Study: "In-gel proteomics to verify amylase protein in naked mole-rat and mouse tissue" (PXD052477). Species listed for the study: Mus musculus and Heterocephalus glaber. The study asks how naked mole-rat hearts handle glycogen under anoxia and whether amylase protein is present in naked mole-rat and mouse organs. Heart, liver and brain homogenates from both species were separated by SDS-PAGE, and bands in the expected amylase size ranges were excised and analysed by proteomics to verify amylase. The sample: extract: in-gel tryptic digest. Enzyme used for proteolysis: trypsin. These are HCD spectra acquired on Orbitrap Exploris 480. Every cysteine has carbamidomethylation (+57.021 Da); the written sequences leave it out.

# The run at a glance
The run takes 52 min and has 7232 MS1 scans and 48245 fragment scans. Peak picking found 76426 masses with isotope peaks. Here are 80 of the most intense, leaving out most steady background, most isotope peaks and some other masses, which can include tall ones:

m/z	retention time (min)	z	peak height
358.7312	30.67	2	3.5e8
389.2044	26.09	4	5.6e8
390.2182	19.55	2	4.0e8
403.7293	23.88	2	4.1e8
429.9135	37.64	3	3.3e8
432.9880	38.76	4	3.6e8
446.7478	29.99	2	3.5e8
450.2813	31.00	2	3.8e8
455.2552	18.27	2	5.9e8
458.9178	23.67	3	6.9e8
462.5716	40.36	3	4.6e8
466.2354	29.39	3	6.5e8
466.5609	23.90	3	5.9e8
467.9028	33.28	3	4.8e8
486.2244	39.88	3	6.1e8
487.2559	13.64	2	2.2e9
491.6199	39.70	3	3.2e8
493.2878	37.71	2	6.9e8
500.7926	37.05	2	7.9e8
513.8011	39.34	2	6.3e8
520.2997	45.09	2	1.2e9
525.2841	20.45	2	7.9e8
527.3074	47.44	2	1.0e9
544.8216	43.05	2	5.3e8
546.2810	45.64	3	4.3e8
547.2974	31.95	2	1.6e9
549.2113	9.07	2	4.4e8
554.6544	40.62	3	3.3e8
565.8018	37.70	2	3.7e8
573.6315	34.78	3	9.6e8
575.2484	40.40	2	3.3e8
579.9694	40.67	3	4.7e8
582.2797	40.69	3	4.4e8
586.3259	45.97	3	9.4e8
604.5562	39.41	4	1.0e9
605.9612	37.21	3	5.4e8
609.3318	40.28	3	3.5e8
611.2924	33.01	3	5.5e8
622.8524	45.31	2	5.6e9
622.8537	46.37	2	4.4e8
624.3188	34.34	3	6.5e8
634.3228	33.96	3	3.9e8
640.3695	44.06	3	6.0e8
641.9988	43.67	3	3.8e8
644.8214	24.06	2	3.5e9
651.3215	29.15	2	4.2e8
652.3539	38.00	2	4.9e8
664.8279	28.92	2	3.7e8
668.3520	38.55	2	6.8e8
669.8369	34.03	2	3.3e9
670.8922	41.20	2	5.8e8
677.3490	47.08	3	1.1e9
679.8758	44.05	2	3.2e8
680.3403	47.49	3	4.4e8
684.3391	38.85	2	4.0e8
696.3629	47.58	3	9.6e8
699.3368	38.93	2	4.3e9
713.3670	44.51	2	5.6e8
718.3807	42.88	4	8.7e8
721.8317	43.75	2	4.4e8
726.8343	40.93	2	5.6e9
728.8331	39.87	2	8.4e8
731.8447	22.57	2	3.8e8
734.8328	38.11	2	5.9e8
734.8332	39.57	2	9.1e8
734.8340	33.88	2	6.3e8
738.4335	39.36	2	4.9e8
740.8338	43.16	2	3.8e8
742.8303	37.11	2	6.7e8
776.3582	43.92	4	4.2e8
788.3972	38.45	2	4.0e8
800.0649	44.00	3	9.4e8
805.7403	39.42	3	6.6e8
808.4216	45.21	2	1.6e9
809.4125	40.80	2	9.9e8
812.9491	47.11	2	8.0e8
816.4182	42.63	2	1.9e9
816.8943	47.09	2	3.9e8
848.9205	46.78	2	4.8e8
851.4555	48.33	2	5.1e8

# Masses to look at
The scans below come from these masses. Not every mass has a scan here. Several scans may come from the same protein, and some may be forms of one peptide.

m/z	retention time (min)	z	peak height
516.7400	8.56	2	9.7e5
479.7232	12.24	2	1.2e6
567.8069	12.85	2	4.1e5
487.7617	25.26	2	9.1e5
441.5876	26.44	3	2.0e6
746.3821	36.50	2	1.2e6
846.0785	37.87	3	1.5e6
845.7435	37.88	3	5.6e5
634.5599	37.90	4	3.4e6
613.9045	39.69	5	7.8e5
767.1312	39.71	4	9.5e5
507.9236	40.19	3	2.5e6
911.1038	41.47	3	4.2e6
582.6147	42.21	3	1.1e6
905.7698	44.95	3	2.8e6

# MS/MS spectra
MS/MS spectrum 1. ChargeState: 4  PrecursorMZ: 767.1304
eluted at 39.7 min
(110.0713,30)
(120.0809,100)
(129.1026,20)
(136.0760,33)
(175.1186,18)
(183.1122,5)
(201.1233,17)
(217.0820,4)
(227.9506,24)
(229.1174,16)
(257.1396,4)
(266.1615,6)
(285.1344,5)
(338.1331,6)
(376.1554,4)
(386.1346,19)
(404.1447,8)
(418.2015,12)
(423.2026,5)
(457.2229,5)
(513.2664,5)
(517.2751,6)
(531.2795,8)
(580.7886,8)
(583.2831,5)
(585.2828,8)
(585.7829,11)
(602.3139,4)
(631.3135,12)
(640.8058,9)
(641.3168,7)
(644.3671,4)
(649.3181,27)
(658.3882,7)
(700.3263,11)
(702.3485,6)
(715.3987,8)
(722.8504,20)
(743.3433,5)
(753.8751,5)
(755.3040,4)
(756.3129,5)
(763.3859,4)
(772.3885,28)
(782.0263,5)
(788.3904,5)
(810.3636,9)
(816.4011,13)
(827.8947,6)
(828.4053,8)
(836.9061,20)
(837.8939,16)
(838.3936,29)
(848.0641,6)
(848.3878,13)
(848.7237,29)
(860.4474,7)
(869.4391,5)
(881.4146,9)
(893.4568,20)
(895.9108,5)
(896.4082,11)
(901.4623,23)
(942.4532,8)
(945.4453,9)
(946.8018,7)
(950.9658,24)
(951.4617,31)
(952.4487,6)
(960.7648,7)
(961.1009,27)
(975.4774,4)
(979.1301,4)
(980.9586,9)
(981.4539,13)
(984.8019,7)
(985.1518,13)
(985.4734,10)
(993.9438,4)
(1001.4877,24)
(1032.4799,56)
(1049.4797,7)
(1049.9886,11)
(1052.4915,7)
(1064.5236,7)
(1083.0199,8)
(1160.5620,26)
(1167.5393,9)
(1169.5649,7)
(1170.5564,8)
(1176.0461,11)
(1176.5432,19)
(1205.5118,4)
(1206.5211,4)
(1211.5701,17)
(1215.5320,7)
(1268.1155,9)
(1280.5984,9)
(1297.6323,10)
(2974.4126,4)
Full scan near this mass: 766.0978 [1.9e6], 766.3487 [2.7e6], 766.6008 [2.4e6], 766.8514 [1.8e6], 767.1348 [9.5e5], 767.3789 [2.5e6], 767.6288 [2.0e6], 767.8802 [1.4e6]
Possible sequences: {"IDSSKLAGEYTDLEVFHKSENANVQDR": "high, 99%"}
Fragment annotation: 110.07: H immonium; 120.08: F immonium; 136.08: Y immonium; 175.12: y1; 201.12: a2; 217.08: TD internal; 229.12: b2; 257.14: b5-H2O^2; 266.16: HK internal; 285.13: FH internal; 418.20: y3; 513.27: b5-H2O; 517.28: y4; 531.28: b5; 580.79: y10^2; 583.28: b11^2; 631.31: y5; 640.81: b12^2; 644.37: b6; 649.32: y11^2; 702.35: y6; 715.40: b7; 722.85: y12^2; 763.39: y13-H2O^2; 772.39: y13^2; 816.40: y7; 827.89: y14-H2O^2; 828.41: y14-NH3^2; 836.91: y14^2; 893.46: y15^2; 901.46: b9; 942.45: y16-NH3^2; 945.45: y8; 950.97: y16^2; 951.46: y16^2 M+1; 984.80: y26^3; 1001.49: y17^2; 1032.48: y9; 1064.52: b10; 1083.02: y18^2; 1160.56: y10; 1167.54: y20-NH3^2; 1176.05: y20^2; 1176.54: y20^2 M+1; 1211.57: y21^2; 1268.12: y22^2; 1280.60: b12; 1297.63: y11

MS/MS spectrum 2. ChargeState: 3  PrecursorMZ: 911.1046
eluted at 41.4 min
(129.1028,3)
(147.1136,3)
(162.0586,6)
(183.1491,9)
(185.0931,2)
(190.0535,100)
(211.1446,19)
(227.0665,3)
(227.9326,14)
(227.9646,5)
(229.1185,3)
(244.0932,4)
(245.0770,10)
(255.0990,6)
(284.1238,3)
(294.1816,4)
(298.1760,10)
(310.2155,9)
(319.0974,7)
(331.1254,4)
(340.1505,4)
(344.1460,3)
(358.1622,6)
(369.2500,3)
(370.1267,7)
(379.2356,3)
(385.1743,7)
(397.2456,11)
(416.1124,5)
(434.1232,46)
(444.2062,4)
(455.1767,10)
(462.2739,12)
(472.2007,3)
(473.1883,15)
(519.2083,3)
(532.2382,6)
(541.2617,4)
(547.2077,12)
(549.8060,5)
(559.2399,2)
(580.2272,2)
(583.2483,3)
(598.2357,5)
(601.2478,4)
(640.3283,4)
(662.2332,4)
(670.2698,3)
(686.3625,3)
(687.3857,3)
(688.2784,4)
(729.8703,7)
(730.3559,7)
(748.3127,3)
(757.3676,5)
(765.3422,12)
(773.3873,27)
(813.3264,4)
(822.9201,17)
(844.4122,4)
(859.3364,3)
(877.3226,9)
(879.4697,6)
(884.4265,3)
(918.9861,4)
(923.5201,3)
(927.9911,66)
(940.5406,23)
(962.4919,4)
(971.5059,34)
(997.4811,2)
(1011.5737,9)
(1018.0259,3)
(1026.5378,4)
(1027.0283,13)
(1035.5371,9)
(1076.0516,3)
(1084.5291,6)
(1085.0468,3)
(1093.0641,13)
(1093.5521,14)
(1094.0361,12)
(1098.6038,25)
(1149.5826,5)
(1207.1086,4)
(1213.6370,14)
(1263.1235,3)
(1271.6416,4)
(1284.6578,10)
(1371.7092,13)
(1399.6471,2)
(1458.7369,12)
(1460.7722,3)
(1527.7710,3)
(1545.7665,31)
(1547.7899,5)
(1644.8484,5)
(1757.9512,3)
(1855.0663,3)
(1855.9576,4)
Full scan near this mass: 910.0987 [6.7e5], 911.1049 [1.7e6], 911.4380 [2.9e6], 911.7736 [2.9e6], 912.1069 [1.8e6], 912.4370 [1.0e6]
Possible sequences: {"[Acetyl]-M[Oxidation]EDLDQSPLVSSSADSAPRPQPAFK": "high, 99%"}
Fragment annotation: 129.10: y1-H2O; 147.11: y1; 162.06: a1; 183.15: PL-CO internal; 185.09: SP internal; 190.05: b1; 211.14: PL internal; 227.07: ED-H2O internal; 229.12: DL internal; 244.09: DQ internal; 245.08: ED internal; 255.10: b2-CH4SO; 294.18: y2; 298.18: SPL internal; 310.22: PLV internal; 319.10: b2; 331.13: DQS internal; 340.15: EDL-H2O internal; 344.15: DLD internal; 358.16: EDL internal; 370.13: b3-CH4SO; 397.25: SPLV internal; 416.11: b3-H2O; 434.12: b3; 444.21: LDQS internal; 462.27: y4; 473.19: EDLD internal; 547.21: b4; 549.81: y10^2; 598.24: b5-CH4SO; 662.23: b5; 686.36: y13^2; 687.39: y6; 729.87: y14^2; 773.39: y15^2; 813.33: b7-CH4SO; 822.92: y16^2; 877.32: b7; 879.47: y17^2; 918.99: y18-H2O^2; 923.52: y8-NH3; 927.99: y18^2; 940.54: y8; 962.49: y19-H2O^2; 971.51: y19^2; 1011.57: y9; 1026.54: y20-H2O^2; 1027.03: y20-NH3^2; 1035.54: y20^2; 1084.53: y21-NH3^2; 1093.06: y21^2; 1098.60: y10; 1149.58: y22^2; 1207.11: y23^2; 1213.64: y11; 1263.12: y24-NH3^2; 1271.64: y24^2; 1284.66: y12; 1371.71: y13; 1458.74: y14; 1527.77: y15-H2O; 1545.77: y15; 1644.85: y16; 1757.95: y17

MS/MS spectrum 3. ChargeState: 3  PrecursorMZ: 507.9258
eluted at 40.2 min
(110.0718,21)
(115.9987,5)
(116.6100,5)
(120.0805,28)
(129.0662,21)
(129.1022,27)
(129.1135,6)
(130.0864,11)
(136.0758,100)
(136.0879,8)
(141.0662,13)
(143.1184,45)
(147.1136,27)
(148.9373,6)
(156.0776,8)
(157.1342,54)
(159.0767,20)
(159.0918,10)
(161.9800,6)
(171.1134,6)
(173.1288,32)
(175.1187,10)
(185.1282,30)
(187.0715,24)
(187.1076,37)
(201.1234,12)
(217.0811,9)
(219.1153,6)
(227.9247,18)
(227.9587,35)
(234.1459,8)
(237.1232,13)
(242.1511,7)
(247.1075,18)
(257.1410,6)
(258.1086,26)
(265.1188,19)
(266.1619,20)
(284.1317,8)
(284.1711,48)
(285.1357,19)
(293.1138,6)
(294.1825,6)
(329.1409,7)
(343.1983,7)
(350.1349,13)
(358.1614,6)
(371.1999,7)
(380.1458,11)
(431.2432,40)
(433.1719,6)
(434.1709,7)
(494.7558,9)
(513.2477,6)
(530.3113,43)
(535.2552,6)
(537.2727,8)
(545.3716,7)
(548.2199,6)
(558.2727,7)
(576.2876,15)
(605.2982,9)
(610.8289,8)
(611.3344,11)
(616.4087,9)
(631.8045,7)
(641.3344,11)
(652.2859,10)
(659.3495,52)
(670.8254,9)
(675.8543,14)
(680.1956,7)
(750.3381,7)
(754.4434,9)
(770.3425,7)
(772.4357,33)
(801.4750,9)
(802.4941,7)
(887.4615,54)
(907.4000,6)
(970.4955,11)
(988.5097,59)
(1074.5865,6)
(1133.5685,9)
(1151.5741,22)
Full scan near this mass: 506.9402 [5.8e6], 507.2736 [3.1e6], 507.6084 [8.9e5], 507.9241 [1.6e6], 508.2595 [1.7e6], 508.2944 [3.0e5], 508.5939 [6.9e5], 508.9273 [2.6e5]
Possible sequences: {"LAGEYTDLEVFHK": "high, 99%"}
Fragment annotation: 110.07: H immonium; 120.08: F immonium; 129.07: AG internal; 129.10: y1-H2O; 130.09: y1-NH3; 136.08: Y immonium; 147.11: y1; 157.13: a2; 159.08: GE-CO internal; 185.13: b2; 187.07: GE internal; 217.08: TD internal; 237.12: YT-CO internal; 242.15: b3; 247.11: YT-H2O internal; 257.14: y4-NH3^2; 258.11: AGE internal; 265.12: YT internal; 266.16: y2-H2O; 284.17: y2; 285.14: FH internal; 293.11: EY internal; 343.20: a4; 350.13: GEY internal; 358.16: DLE internal; 371.20: b4; 380.15: YTD internal; 431.24: y3; 494.76: y8^2; 513.25: EVFH internal; 530.31: y4; 576.29: y9^2; 631.80: y10-H2O^2; 641.33: y5-H2O; 659.35: y5; 750.34: b7; 772.44: y6; 887.46: y7; 970.50: y8-H2O; 988.51: y8; 1133.57: y9-H2O; 1151.57: y9

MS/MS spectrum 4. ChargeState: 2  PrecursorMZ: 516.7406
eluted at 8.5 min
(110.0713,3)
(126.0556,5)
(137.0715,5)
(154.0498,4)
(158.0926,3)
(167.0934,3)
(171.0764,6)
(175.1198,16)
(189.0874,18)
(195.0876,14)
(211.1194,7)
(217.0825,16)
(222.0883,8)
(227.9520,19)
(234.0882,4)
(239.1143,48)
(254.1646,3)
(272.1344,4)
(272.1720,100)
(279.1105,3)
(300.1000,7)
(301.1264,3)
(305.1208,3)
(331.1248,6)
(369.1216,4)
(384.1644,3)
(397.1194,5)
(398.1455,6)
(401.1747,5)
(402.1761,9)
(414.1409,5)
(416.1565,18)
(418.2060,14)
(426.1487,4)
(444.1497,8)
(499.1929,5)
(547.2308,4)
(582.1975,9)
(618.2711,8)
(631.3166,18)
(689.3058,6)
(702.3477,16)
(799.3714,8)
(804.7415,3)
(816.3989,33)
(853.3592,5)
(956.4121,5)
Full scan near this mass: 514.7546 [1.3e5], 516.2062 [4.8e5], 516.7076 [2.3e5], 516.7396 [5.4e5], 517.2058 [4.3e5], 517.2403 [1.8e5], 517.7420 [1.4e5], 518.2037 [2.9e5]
Against scan 1, this peptide measures about 2033.03 Da lighter. Shared peaks include scan 1's y1, y3, y5, y6 and y7.
Possible sequences: {"SENANVQDR": "high, 99%"}
Fragment annotation: 158.09: y1-NH3; 175.12: y1; 189.09: a2; 217.08: b2; 272.13: y2-H2O; 331.12: b3; 401.17: y3-NH3; 418.21: y3; 631.32: y5; 702.35: y6; 799.37: y7-NH3; 816.40: y7

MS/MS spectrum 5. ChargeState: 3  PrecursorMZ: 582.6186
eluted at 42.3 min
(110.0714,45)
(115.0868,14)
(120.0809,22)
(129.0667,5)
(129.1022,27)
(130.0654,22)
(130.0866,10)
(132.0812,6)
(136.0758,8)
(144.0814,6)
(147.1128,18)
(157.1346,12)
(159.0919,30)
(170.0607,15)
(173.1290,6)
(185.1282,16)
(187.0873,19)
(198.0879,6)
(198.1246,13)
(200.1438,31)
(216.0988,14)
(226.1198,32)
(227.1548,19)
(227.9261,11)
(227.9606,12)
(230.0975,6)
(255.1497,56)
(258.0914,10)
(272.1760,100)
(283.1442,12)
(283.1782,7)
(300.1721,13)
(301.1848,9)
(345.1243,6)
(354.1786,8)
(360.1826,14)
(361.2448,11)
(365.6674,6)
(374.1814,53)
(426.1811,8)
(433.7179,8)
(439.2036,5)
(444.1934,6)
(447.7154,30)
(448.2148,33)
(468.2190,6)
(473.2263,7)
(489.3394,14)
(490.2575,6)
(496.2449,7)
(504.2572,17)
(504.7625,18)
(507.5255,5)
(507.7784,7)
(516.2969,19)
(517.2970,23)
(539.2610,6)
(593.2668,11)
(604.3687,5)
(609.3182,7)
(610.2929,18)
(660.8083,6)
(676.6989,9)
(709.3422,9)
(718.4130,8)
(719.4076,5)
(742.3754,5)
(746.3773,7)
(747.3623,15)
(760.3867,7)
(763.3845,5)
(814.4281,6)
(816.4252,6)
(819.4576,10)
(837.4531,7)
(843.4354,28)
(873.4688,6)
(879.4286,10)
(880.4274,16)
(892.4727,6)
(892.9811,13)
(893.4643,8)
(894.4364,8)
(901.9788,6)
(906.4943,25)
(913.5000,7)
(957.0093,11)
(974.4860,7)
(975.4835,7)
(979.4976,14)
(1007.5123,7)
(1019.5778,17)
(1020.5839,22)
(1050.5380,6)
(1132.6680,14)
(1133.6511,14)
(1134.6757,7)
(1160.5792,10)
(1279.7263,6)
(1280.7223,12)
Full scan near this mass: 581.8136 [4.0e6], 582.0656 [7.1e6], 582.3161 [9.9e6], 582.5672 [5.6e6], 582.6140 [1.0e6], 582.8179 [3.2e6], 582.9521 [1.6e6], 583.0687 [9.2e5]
Possible sequences: {"AGSLPCSVMPHDLSFK": "fairly high, 90%"}
Fragment annotation: 110.07: H immonium; 120.08: F immonium; 129.07: b2; 129.10: y1-H2O; 130.09: y1-NH3; 147.11: y1; 198.09: b3-H2O; 216.10: b3; 609.32: y5; 660.81: y11^2; 709.34: y12^2; 746.38: y6; 843.44: y7; 974.49: y8; 975.48: y8 M+1; 1160.58: y10

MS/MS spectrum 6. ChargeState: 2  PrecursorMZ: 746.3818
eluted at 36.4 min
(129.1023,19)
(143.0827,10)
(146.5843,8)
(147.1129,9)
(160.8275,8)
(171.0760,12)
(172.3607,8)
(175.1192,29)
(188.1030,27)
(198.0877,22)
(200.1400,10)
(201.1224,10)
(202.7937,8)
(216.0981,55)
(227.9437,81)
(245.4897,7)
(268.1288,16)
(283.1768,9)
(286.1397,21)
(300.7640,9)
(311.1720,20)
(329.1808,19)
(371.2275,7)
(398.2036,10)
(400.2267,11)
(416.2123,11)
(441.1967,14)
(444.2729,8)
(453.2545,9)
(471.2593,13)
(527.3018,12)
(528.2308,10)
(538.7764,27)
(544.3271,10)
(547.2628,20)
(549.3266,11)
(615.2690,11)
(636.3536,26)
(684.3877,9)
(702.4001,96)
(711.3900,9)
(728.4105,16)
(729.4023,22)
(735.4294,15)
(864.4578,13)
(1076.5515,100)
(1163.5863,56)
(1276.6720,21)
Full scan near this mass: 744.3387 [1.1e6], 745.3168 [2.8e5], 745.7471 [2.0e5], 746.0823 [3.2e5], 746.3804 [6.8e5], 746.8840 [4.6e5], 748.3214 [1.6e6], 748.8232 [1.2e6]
Possible sequences: {"NTLSPDEVSSLTTK": "high, 99%"}
Fragment annotation: 129.10: y1-H2O; 147.11: y1; 188.10: a2; 198.09: b2-H2O; 201.12: LS internal; 216.10: b2; 311.17: b3-H2O; 329.18: b3; 398.20: b4-H2O; 416.21: b4; 441.20: PDEV internal; 444.27: y4-H2O; 528.23: PDEVS internal; 538.78: y10^2; 549.33: y5; 636.35: y6; 735.43: y7; 864.46: y8; 1076.55: y10; 1163.59: y11; 1276.67: y12

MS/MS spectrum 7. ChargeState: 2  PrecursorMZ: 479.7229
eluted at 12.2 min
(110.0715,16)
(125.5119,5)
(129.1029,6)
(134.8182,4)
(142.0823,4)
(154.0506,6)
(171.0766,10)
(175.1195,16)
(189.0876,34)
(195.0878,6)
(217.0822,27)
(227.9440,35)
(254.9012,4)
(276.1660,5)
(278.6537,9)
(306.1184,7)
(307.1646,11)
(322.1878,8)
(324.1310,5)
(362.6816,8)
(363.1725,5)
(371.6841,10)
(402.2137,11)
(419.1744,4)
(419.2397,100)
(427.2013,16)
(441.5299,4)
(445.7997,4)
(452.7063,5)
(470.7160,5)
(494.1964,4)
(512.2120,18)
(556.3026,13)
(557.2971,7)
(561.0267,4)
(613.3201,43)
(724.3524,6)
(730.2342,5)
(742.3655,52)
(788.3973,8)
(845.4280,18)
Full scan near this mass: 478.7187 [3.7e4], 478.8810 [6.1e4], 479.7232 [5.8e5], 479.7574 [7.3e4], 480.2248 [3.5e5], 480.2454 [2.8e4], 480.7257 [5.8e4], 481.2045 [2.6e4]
Possible sequences: {"SEEGHPFR": "high, 99%"}
Fragment annotation: 110.07: H immonium; 175.12: y1; 189.09: a2; 195.09: GH internal; 217.08: b2; 278.65: y4^2; 306.12: EGH-H2O internal; 307.16: y5^2; 322.19: y2; 324.13: EGH internal; 362.68: y6-H2O^2; 363.17: y6-NH3^2; 371.68: y6^2; 402.21: y3-NH3; 419.24: y3; 427.20: y7-H2O^2; 470.72: precursor-H2O^2; 556.30: y4; 613.32: y5; 724.35: y6-H2O; 742.37: y6

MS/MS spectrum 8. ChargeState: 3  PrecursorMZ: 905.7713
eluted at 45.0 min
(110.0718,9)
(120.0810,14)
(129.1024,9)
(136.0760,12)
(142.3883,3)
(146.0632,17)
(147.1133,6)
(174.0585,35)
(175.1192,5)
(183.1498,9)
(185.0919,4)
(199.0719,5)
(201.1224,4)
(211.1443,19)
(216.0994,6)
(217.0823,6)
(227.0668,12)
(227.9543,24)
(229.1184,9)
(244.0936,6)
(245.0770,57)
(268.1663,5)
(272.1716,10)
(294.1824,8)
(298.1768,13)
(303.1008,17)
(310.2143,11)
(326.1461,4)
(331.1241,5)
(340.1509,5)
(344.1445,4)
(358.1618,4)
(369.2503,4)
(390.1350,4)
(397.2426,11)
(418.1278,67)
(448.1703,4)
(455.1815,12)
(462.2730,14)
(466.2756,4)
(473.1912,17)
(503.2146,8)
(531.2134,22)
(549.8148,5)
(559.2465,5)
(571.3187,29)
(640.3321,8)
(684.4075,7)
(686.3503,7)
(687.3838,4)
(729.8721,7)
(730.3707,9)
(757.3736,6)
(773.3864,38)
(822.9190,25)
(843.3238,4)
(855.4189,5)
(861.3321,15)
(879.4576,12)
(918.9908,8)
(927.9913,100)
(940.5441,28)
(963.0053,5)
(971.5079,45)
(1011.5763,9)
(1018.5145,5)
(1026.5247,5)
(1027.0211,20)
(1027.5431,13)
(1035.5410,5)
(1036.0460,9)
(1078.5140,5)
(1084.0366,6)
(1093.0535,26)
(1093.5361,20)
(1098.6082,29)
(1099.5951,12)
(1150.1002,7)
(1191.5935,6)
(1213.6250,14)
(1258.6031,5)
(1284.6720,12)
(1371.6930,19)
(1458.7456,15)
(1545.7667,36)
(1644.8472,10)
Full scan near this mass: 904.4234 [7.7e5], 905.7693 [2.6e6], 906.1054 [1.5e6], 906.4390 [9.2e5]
Against scan 2, the neutral mass is about 16.00 Da lighter. Recurring here: that scan's y15^2, y16, y16^2, y17^2, y18^2, y19^2, y20^2 and y21^2. Shifted by that mass: scan 2's b1 to 174.06, b2 to 303.10, b3 to 418.13, b4 to 531.21, b7 to 861.33.
Possible sequences: {"[Acetyl]-MEDLDQSPLVSSSADSAPRPQPAFK": "high, 99%"}
Fragment annotation: 120.08: F immonium; 129.10: y1-H2O; 146.06: a1; 147.11: y1; 174.06: b1; 183.15: PL-CO internal; 185.09: SP internal; 201.12: DL-CO internal; 211.14: PL internal; 216.10: QS internal; 217.08: ED-CO internal; 227.07: ED-H2O internal; 229.12: DL internal; 244.09: DQ internal; 245.08: ED internal; 294.18: y2; 298.18: SPL internal; 303.10: b2; 310.21: PLV internal; 331.12: DQS internal; 340.15: EDL-H2O internal; 344.14: DLD internal; 358.16: EDL internal; 390.14: a3; 397.24: SPLV internal; 418.13: b3; 462.27: y4; 473.19: EDLD internal; 503.21: a4; 531.21: b4; 549.81: y10^2; 686.35: y13^2; 687.38: y6; 729.87: y14^2; 730.37: y14^2 M+1; 773.39: y15^2; 822.92: y16^2; 843.32: b7-H2O; 861.33: b7; 879.46: y17^2; 918.99: y18-H2O^2; 927.99: y18^2; 940.54: y8; 963.01: y19-NH3^2; 971.51: y19^2; 1011.58: y9; 1026.52: y20-H2O^2; 1027.02: y20-NH3^2; 1035.54: y20^2; 1036.05: y20^2 M+1; 1084.04: y21-H2O^2; 1093.05: y21^2; 1098.61: y10; 1213.63: y11; 1284.67: y12; 1371.69: y13; 1458.75: y14; 1545.77: y15; 1644.85: y16

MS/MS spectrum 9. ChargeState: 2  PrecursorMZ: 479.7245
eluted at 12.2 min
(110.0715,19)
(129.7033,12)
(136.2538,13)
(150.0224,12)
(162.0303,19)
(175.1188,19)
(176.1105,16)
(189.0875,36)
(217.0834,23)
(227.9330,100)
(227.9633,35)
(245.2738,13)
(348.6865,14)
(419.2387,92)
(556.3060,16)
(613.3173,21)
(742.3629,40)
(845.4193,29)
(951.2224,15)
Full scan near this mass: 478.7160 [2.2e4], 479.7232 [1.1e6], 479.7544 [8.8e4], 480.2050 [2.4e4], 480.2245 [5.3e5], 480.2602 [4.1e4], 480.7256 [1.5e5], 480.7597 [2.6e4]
Same precursor as scan 7 and at about the same time. Recurring here: that scan's b2, y1, y3, y4, y5 and y6.
Possible sequences: {"SEEGHPFR": "high, 99%"}
Fragment annotation: 110.07: H immonium; 175.12: y1; 189.09: a2; 217.08: b2; 419.24: y3; 556.31: y4; 613.32: y5; 742.36: y6

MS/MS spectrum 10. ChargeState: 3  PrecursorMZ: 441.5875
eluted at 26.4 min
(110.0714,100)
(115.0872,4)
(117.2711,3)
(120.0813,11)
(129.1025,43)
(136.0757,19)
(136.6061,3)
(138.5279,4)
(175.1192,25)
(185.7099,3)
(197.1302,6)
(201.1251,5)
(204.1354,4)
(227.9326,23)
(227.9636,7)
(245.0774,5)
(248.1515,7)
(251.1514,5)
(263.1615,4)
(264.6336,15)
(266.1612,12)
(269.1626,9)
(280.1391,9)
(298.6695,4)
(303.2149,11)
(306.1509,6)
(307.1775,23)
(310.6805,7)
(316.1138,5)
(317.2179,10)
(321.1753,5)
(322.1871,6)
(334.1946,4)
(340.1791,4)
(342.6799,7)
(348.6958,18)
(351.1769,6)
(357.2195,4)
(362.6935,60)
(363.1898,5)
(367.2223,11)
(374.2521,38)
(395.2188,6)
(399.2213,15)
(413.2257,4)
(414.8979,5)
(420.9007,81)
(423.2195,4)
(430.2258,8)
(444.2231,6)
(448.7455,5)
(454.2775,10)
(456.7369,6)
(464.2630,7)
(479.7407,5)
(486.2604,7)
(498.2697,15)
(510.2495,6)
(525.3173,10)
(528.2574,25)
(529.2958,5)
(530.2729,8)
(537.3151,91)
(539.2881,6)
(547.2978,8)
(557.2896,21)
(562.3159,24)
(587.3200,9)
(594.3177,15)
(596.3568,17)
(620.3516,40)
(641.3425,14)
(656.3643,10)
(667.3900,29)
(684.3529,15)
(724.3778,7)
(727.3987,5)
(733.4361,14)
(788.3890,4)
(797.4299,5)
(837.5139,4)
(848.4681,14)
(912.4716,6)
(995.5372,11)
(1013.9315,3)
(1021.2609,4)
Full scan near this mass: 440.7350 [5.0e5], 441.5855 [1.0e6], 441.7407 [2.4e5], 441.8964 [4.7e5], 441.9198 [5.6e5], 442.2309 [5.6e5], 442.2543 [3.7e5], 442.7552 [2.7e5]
Possible sequences: {"KLDEAVAAAHLGK": "high, 99%"}
Fragment annotation: 110.07: H immonium; 129.10: y1-H2O; 204.14: y2; 263.16: y5^2; 280.14: AAH internal; 316.11: DEA internal; 317.22: y3; 322.19: AHL internal; 334.19: y7^2; 351.18: AAAH internal; 357.22: b3; 454.28: y4; 486.26: b4; 525.32: y5; 529.30: a5; 539.29: b5-H2O; 557.29: b5; 596.36: y6; 656.36: b6; 667.39: y7; 727.40: b7

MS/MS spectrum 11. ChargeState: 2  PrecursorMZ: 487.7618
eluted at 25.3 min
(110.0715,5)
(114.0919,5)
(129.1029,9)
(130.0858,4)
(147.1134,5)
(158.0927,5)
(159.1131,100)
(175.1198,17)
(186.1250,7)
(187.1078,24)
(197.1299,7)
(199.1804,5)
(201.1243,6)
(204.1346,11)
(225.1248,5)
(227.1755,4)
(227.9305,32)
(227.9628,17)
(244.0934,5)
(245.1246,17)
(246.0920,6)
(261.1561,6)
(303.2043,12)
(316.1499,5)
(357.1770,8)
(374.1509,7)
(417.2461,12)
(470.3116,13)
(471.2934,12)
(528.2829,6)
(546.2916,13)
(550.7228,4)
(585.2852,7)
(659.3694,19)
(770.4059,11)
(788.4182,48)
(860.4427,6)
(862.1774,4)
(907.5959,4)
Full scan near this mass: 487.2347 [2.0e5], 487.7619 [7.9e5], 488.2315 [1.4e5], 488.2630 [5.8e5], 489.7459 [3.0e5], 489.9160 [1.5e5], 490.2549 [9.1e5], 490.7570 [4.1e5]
Possible sequences: {"SVELENVGK": "high, 99%"}
Fragment annotation: 129.10: y1-H2O; 130.09: y1-NH3; 147.11: y1; 159.11: a2; 186.13: y2-H2O; 187.11: b2; 204.13: y2; 244.09: EN internal; 303.20: y3; 316.15: b3; 357.18: LEN internal; 417.25: y4; 528.28: y5-H2O; 546.29: y5; 659.37: y6; 770.41: y7-H2O; 788.42: y7

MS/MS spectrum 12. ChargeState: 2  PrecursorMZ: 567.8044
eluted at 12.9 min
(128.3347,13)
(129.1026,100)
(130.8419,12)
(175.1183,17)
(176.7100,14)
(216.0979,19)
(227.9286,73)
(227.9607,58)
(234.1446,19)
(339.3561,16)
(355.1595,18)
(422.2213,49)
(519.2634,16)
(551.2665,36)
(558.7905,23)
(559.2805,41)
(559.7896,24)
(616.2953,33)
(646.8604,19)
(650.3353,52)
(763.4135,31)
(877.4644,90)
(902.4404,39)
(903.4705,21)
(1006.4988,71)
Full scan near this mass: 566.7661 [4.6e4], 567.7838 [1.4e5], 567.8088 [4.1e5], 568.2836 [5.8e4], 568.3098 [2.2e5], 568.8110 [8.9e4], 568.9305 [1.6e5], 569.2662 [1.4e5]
Possible sequences: {"KENLVETSSK": "high, 99%"}
Fragment annotation: 129.10: y1-H2O; 234.14: y2; 355.16: b3-NH3; 422.22: y4; 551.27: y5; 558.79: precursor-H2O^2; 559.28: precursor-NH3^2; 650.34: y6; 763.41: y7; 877.46: y8; 1006.50: y9

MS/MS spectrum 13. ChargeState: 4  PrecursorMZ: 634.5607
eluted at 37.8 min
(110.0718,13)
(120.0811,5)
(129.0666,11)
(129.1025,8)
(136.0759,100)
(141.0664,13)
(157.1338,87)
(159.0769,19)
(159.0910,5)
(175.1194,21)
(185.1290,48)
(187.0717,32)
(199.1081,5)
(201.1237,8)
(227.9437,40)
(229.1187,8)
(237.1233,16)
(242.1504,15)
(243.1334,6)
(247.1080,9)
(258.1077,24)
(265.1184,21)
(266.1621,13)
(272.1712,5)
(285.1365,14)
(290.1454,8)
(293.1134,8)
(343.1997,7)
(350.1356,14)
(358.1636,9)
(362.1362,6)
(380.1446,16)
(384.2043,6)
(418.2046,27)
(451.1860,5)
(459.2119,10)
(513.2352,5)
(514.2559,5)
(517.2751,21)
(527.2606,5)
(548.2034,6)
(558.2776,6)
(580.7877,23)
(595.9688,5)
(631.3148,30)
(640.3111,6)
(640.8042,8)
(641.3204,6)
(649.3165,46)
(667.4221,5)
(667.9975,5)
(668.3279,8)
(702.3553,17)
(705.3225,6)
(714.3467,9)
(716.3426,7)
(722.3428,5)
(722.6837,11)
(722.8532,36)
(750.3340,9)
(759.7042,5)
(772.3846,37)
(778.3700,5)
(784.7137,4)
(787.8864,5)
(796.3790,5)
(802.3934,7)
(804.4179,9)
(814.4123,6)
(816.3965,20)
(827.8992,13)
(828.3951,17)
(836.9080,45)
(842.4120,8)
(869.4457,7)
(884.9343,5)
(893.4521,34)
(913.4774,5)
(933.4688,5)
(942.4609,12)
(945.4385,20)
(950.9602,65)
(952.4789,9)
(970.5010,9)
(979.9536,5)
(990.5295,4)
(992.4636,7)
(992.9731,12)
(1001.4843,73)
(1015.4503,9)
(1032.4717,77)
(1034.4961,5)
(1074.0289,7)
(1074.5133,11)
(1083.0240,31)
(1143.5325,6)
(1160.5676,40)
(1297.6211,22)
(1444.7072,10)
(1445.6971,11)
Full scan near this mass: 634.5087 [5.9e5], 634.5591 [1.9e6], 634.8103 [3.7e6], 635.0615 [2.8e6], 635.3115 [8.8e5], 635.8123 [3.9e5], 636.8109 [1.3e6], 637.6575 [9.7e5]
Against scan 1, the neutral mass is about 530.28 Da lighter. Shared peaks include that scan's y11^2, y12^2, y13^2, y14^2, y15^2, y16^2, y17^2 and y18^2. Moved by the same mass: that scan's b12 to 750.33 (b7 here).
Possible sequences: {"LAGEYTDLEVFHKSENANVQDR": "high, 99%"}
Fragment annotation: 110.07: H immonium; 120.08: F immonium; 129.07: AG internal; 136.08: Y immonium; 157.13: a2; 159.08: GE-CO internal; 175.12: y1; 185.13: b2; 187.07: GE internal; 201.12: DL-CO internal; 229.12: DL internal; 237.12: YT-CO internal; 242.15: b3; 243.13: LE internal; 247.11: YT-H2O internal; 258.11: AGE internal; 265.12: YT internal; 266.16: HK internal; 285.14: FH internal; 290.15: y2; 293.11: EY internal; 350.14: GEY internal; 358.16: DLE internal; 362.14: YTD-H2O internal; 380.14: YTD internal; 384.20: VFH internal; 418.20: y3; 451.19: GEYT internal; 459.21: TDLE internal; 517.28: y4; 558.28: y14^3; 580.79: y10^2; 595.97: y15^3; 631.31: y5; 640.31: y11-H2O^2; 640.80: y11-NH3^2; 649.32: y11^2; 668.00: y17^3; 668.33: y17^3 M+1; 702.36: y6; 714.35: y12-NH3^2; 722.34: y18^3; 722.68: y18^3 M+1; 722.85: y12^2; 750.33: b7; 772.38: y13^2; 816.40: y7; 827.90: y14-H2O^2; 828.40: y14-NH3^2; 836.91: y14^2; 884.93: y15-NH3^2; 893.45: y15^2; 942.46: y16-NH3^2; 945.44: y8; 950.96: y16^2; 992.46: b9; 992.97: y17-NH3^2; 1001.48: y17^2; 1015.45: y9-NH3; 1032.47: y9; 1074.03: y18-H2O^2; 1074.51: y18-NH3^2; 1083.02: y18^2; 1143.53: y10-NH3; 1160.57: y10; 1297.62: y11; 1444.71: y12

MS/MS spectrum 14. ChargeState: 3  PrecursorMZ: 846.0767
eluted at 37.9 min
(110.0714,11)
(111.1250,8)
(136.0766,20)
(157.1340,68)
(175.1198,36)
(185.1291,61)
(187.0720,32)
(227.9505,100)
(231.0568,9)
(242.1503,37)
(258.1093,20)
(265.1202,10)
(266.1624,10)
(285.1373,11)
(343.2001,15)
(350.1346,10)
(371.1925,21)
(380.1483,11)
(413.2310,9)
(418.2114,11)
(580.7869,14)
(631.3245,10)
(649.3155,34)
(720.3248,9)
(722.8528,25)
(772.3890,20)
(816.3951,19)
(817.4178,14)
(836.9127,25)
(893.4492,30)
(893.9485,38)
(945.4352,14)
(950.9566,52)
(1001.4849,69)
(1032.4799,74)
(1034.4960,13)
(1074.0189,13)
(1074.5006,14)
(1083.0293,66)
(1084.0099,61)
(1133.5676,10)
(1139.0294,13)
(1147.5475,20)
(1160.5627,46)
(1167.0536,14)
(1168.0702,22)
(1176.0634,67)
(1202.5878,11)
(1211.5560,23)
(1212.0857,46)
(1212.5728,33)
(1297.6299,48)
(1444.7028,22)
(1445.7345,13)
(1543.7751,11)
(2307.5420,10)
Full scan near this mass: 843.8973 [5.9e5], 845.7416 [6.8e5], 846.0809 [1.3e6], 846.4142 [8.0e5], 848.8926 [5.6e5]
Possible sequences: {"LAGEYTDLEVFHKSENANVQDR via the M+1 peak": "high, 99%"}
Fragment annotation: 110.07: H immonium; 136.08: Y immonium; 157.13: a2; 175.12: y1; 185.13: b2; 187.07: GE internal; 242.15: b3; 258.11: AGE internal; 265.12: YT internal; 266.16: HK internal; 285.14: FH internal; 343.20: a4; 350.13: GEY internal; 371.19: b4; 380.15: YTD internal; 413.23: FHK internal; 418.21: y3; 580.79: y10^2; 631.32: y5; 649.32: y11^2; 722.85: y12^2; 772.39: y13^2; 816.40: y7; 836.91: y14^2; 893.45: y15^2; 893.95: y15^2 M+1; 945.44: y8; 950.96: y16^2; 1001.48: y17^2; 1032.48: y9; 1074.02: y18-H2O^2; 1074.50: y18-NH3^2; 1083.03: y18^2; 1139.03: y19-NH3^2; 1147.55: y19^2; 1160.56: y10; 1167.05: y20-H2O^2; 1176.06: y20^2; 1211.56: y21^2; 1297.63: y11; 1444.70: y12; 1543.78: y13

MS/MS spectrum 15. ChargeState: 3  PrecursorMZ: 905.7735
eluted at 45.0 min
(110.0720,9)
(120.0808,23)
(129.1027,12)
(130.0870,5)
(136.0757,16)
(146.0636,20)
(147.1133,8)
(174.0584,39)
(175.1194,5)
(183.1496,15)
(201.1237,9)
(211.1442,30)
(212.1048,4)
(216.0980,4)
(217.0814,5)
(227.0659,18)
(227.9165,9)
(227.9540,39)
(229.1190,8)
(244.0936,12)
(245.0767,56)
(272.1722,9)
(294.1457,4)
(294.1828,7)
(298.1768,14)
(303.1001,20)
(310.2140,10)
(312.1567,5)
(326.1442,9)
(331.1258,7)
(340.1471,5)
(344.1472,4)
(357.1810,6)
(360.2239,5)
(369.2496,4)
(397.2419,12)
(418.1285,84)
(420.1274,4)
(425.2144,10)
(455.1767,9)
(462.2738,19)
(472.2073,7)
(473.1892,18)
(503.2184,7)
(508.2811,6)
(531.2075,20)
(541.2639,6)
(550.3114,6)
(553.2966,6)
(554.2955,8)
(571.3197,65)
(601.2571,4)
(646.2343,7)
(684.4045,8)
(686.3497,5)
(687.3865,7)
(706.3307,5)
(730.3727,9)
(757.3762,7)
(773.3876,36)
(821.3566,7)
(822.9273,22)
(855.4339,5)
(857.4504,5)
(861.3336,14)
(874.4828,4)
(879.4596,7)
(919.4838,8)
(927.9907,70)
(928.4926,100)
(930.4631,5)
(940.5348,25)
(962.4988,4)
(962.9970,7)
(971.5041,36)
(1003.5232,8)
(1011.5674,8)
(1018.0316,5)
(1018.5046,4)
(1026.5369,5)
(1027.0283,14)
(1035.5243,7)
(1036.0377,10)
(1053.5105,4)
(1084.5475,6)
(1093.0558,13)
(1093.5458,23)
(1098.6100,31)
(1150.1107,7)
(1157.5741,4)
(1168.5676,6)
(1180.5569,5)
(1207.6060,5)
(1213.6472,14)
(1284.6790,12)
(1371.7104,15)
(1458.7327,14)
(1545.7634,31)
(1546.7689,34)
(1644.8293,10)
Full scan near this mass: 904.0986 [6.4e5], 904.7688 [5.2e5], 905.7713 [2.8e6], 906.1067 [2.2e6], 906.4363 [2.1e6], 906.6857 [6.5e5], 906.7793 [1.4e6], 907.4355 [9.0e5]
The same precursor as scan 8 and at about the same time. Shared peaks include that scan's y15^2, y16, y16^2, y17^2, y18^2, y19^2, y20^2 and y21^2.
Possible sequences: {"[Acetyl]-MEDLDQSPLVSSSADSAPRPQPAFK": "high, 99%"}
Fragment annotation: 120.08: F immonium; 129.10: y1-H2O; 130.09: y1-NH3; 146.06: a1; 147.11: y1; 174.06: b1; 183.15: PL-CO internal; 201.12: DL-CO internal; 211.14: PL internal; 216.10: QS internal; 217.08: ED-CO internal; 227.07: ED-H2O internal; 229.12: DL internal; 244.09: DQ internal; 245.08: ED internal; 294.18: y2; 298.18: SPL internal; 303.10: b2; 310.21: PLV internal; 331.13: DQS internal; 344.15: DLD internal; 397.24: SPLV internal; 418.13: b3; 462.27: y4; 472.21: DLDQ internal; 473.19: EDLD internal; 503.22: a4; 531.21: b4; 646.23: b5; 686.35: y13^2; 687.39: y6; 773.39: y15^2; 822.93: y16^2; 861.33: b7; 879.46: y17^2; 919.48: y18-NH3^2; 927.99: y18^2; 928.49: y18^2 M+1; 940.53: y8; 962.50: y19-H2O^2; 963.00: y19-NH3^2; 971.50: y19^2; 1011.57: y9; 1026.54: y20-H2O^2; 1027.03: y20-NH3^2; 1035.52: y20^2; 1084.55: y21-NH3^2; 1093.06: y21^2; 1098.61: y10; 1213.65: y11; 1284.68: y12; 1371.71: y13; 1458.73: y14; 1545.76: y15; 1546.77: y15 M+1; 1644.83: y16

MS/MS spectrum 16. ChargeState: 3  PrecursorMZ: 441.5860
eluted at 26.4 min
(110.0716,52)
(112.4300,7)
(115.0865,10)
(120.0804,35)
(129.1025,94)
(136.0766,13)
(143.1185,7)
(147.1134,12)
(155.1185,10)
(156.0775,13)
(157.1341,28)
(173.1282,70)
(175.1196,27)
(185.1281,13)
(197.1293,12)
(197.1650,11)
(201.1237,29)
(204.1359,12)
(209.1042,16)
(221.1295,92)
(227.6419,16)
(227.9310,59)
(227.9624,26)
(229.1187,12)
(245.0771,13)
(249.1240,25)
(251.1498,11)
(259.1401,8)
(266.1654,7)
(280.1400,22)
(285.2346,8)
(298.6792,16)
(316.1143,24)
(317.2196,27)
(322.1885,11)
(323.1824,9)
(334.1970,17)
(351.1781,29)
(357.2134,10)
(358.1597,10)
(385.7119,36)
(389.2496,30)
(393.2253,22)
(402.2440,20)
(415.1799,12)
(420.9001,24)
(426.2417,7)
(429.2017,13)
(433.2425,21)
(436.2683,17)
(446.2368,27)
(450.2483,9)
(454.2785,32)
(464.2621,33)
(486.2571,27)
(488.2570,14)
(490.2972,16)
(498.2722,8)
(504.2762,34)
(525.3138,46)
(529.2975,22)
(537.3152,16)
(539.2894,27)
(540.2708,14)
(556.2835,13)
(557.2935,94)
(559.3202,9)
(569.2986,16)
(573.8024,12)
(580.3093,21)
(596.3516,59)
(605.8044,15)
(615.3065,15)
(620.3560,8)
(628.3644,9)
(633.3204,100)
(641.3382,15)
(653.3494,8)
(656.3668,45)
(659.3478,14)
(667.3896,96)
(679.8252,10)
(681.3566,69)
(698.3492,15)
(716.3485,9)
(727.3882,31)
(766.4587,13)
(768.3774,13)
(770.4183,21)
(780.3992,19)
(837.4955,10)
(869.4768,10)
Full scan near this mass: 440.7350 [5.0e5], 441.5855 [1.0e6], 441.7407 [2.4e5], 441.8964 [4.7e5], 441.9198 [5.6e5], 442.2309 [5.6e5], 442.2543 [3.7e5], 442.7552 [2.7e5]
Same precursor as scan 10 and at about the same time. Recurring here: that scan's b6, y2, y3, y4, y5, y6, y7 and y7^2.
Possible sequences: {"KLDEAVAAAHLGK": "high, 99%"}
Fragment annotation: 110.07: H immonium; 129.10: y1-H2O; 147.11: y1; 204.14: y2; 227.64: y4^2; 280.14: AAH internal; 298.68: y6^2; 316.11: DEA internal; 317.22: y3; 322.19: AHL internal; 334.20: y7^2; 351.18: AAAH internal; 357.21: b3; 358.16: LDE internal; 393.23: AAHL internal; 415.18: DEAV internal; 426.24: b9-H2O^2; 429.20: LDEA internal; 436.27: y4-H2O; 454.28: y4; 486.26: b4; 525.31: y5; 529.30: a5; 539.29: b5-H2O; 540.27: b5-NH3; 557.29: b5; 580.31: b12-NH3^2; 596.35: y6; 628.36: a6; 656.37: b6; 667.39: y7; 766.46: y8; 837.50: y9; 869.48: b9

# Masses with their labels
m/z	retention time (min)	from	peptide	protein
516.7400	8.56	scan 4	SENANVQDR	Rtn4
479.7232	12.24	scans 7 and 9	SEEGHPFR	Rtn4
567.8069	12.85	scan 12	KENLVETSSK	Rtn4
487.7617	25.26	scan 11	SVELENVGK	Rtn4
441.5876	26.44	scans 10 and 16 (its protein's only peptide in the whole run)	KLDEAVAAAHLGK	AHCY (rests on one peptide)
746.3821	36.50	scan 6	NTLSPDEVSSLTTK	Rtn4
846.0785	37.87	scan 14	LAGEYTDLEVFHKSENANVQDR via the M+1 peak	Rtn4
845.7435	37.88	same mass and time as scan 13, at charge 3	LAGEYTDLEVFHKSENANVQDR	Rtn4
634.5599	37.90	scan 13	LAGEYTDLEVFHKSENANVQDR	Rtn4
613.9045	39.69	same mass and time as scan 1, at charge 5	IDSSKLAGEYTDLEVFHKSENANVQDR	Rtn4
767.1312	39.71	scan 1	IDSSKLAGEYTDLEVFHKSENANVQDR	Rtn4
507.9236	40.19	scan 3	LAGEYTDLEVFHK	Rtn4
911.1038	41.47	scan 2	[Acetyl]-M[Oxidation]EDLDQSPLVSSSADSAPRPQPAFK	Rtn4
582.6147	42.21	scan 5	AGSLPCSVMPHDLSFK	Rtn4
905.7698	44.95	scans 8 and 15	[Acetyl]-MEDLDQSPLVSSSADSAPRPQPAFK	Rtn4

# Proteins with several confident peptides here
- Scans 1, 2, 3, 4, 5, 6, 7, 8, 9, 11, 12, 13, 14 and 15: 10 peptides of Reticulon (Rtn4, A0AAX6Q450, Heterocephalus glaber). These scans cover residues 1-25, 774-792, 817-830, 884-926 and 1071-1078 of its 1196 residues.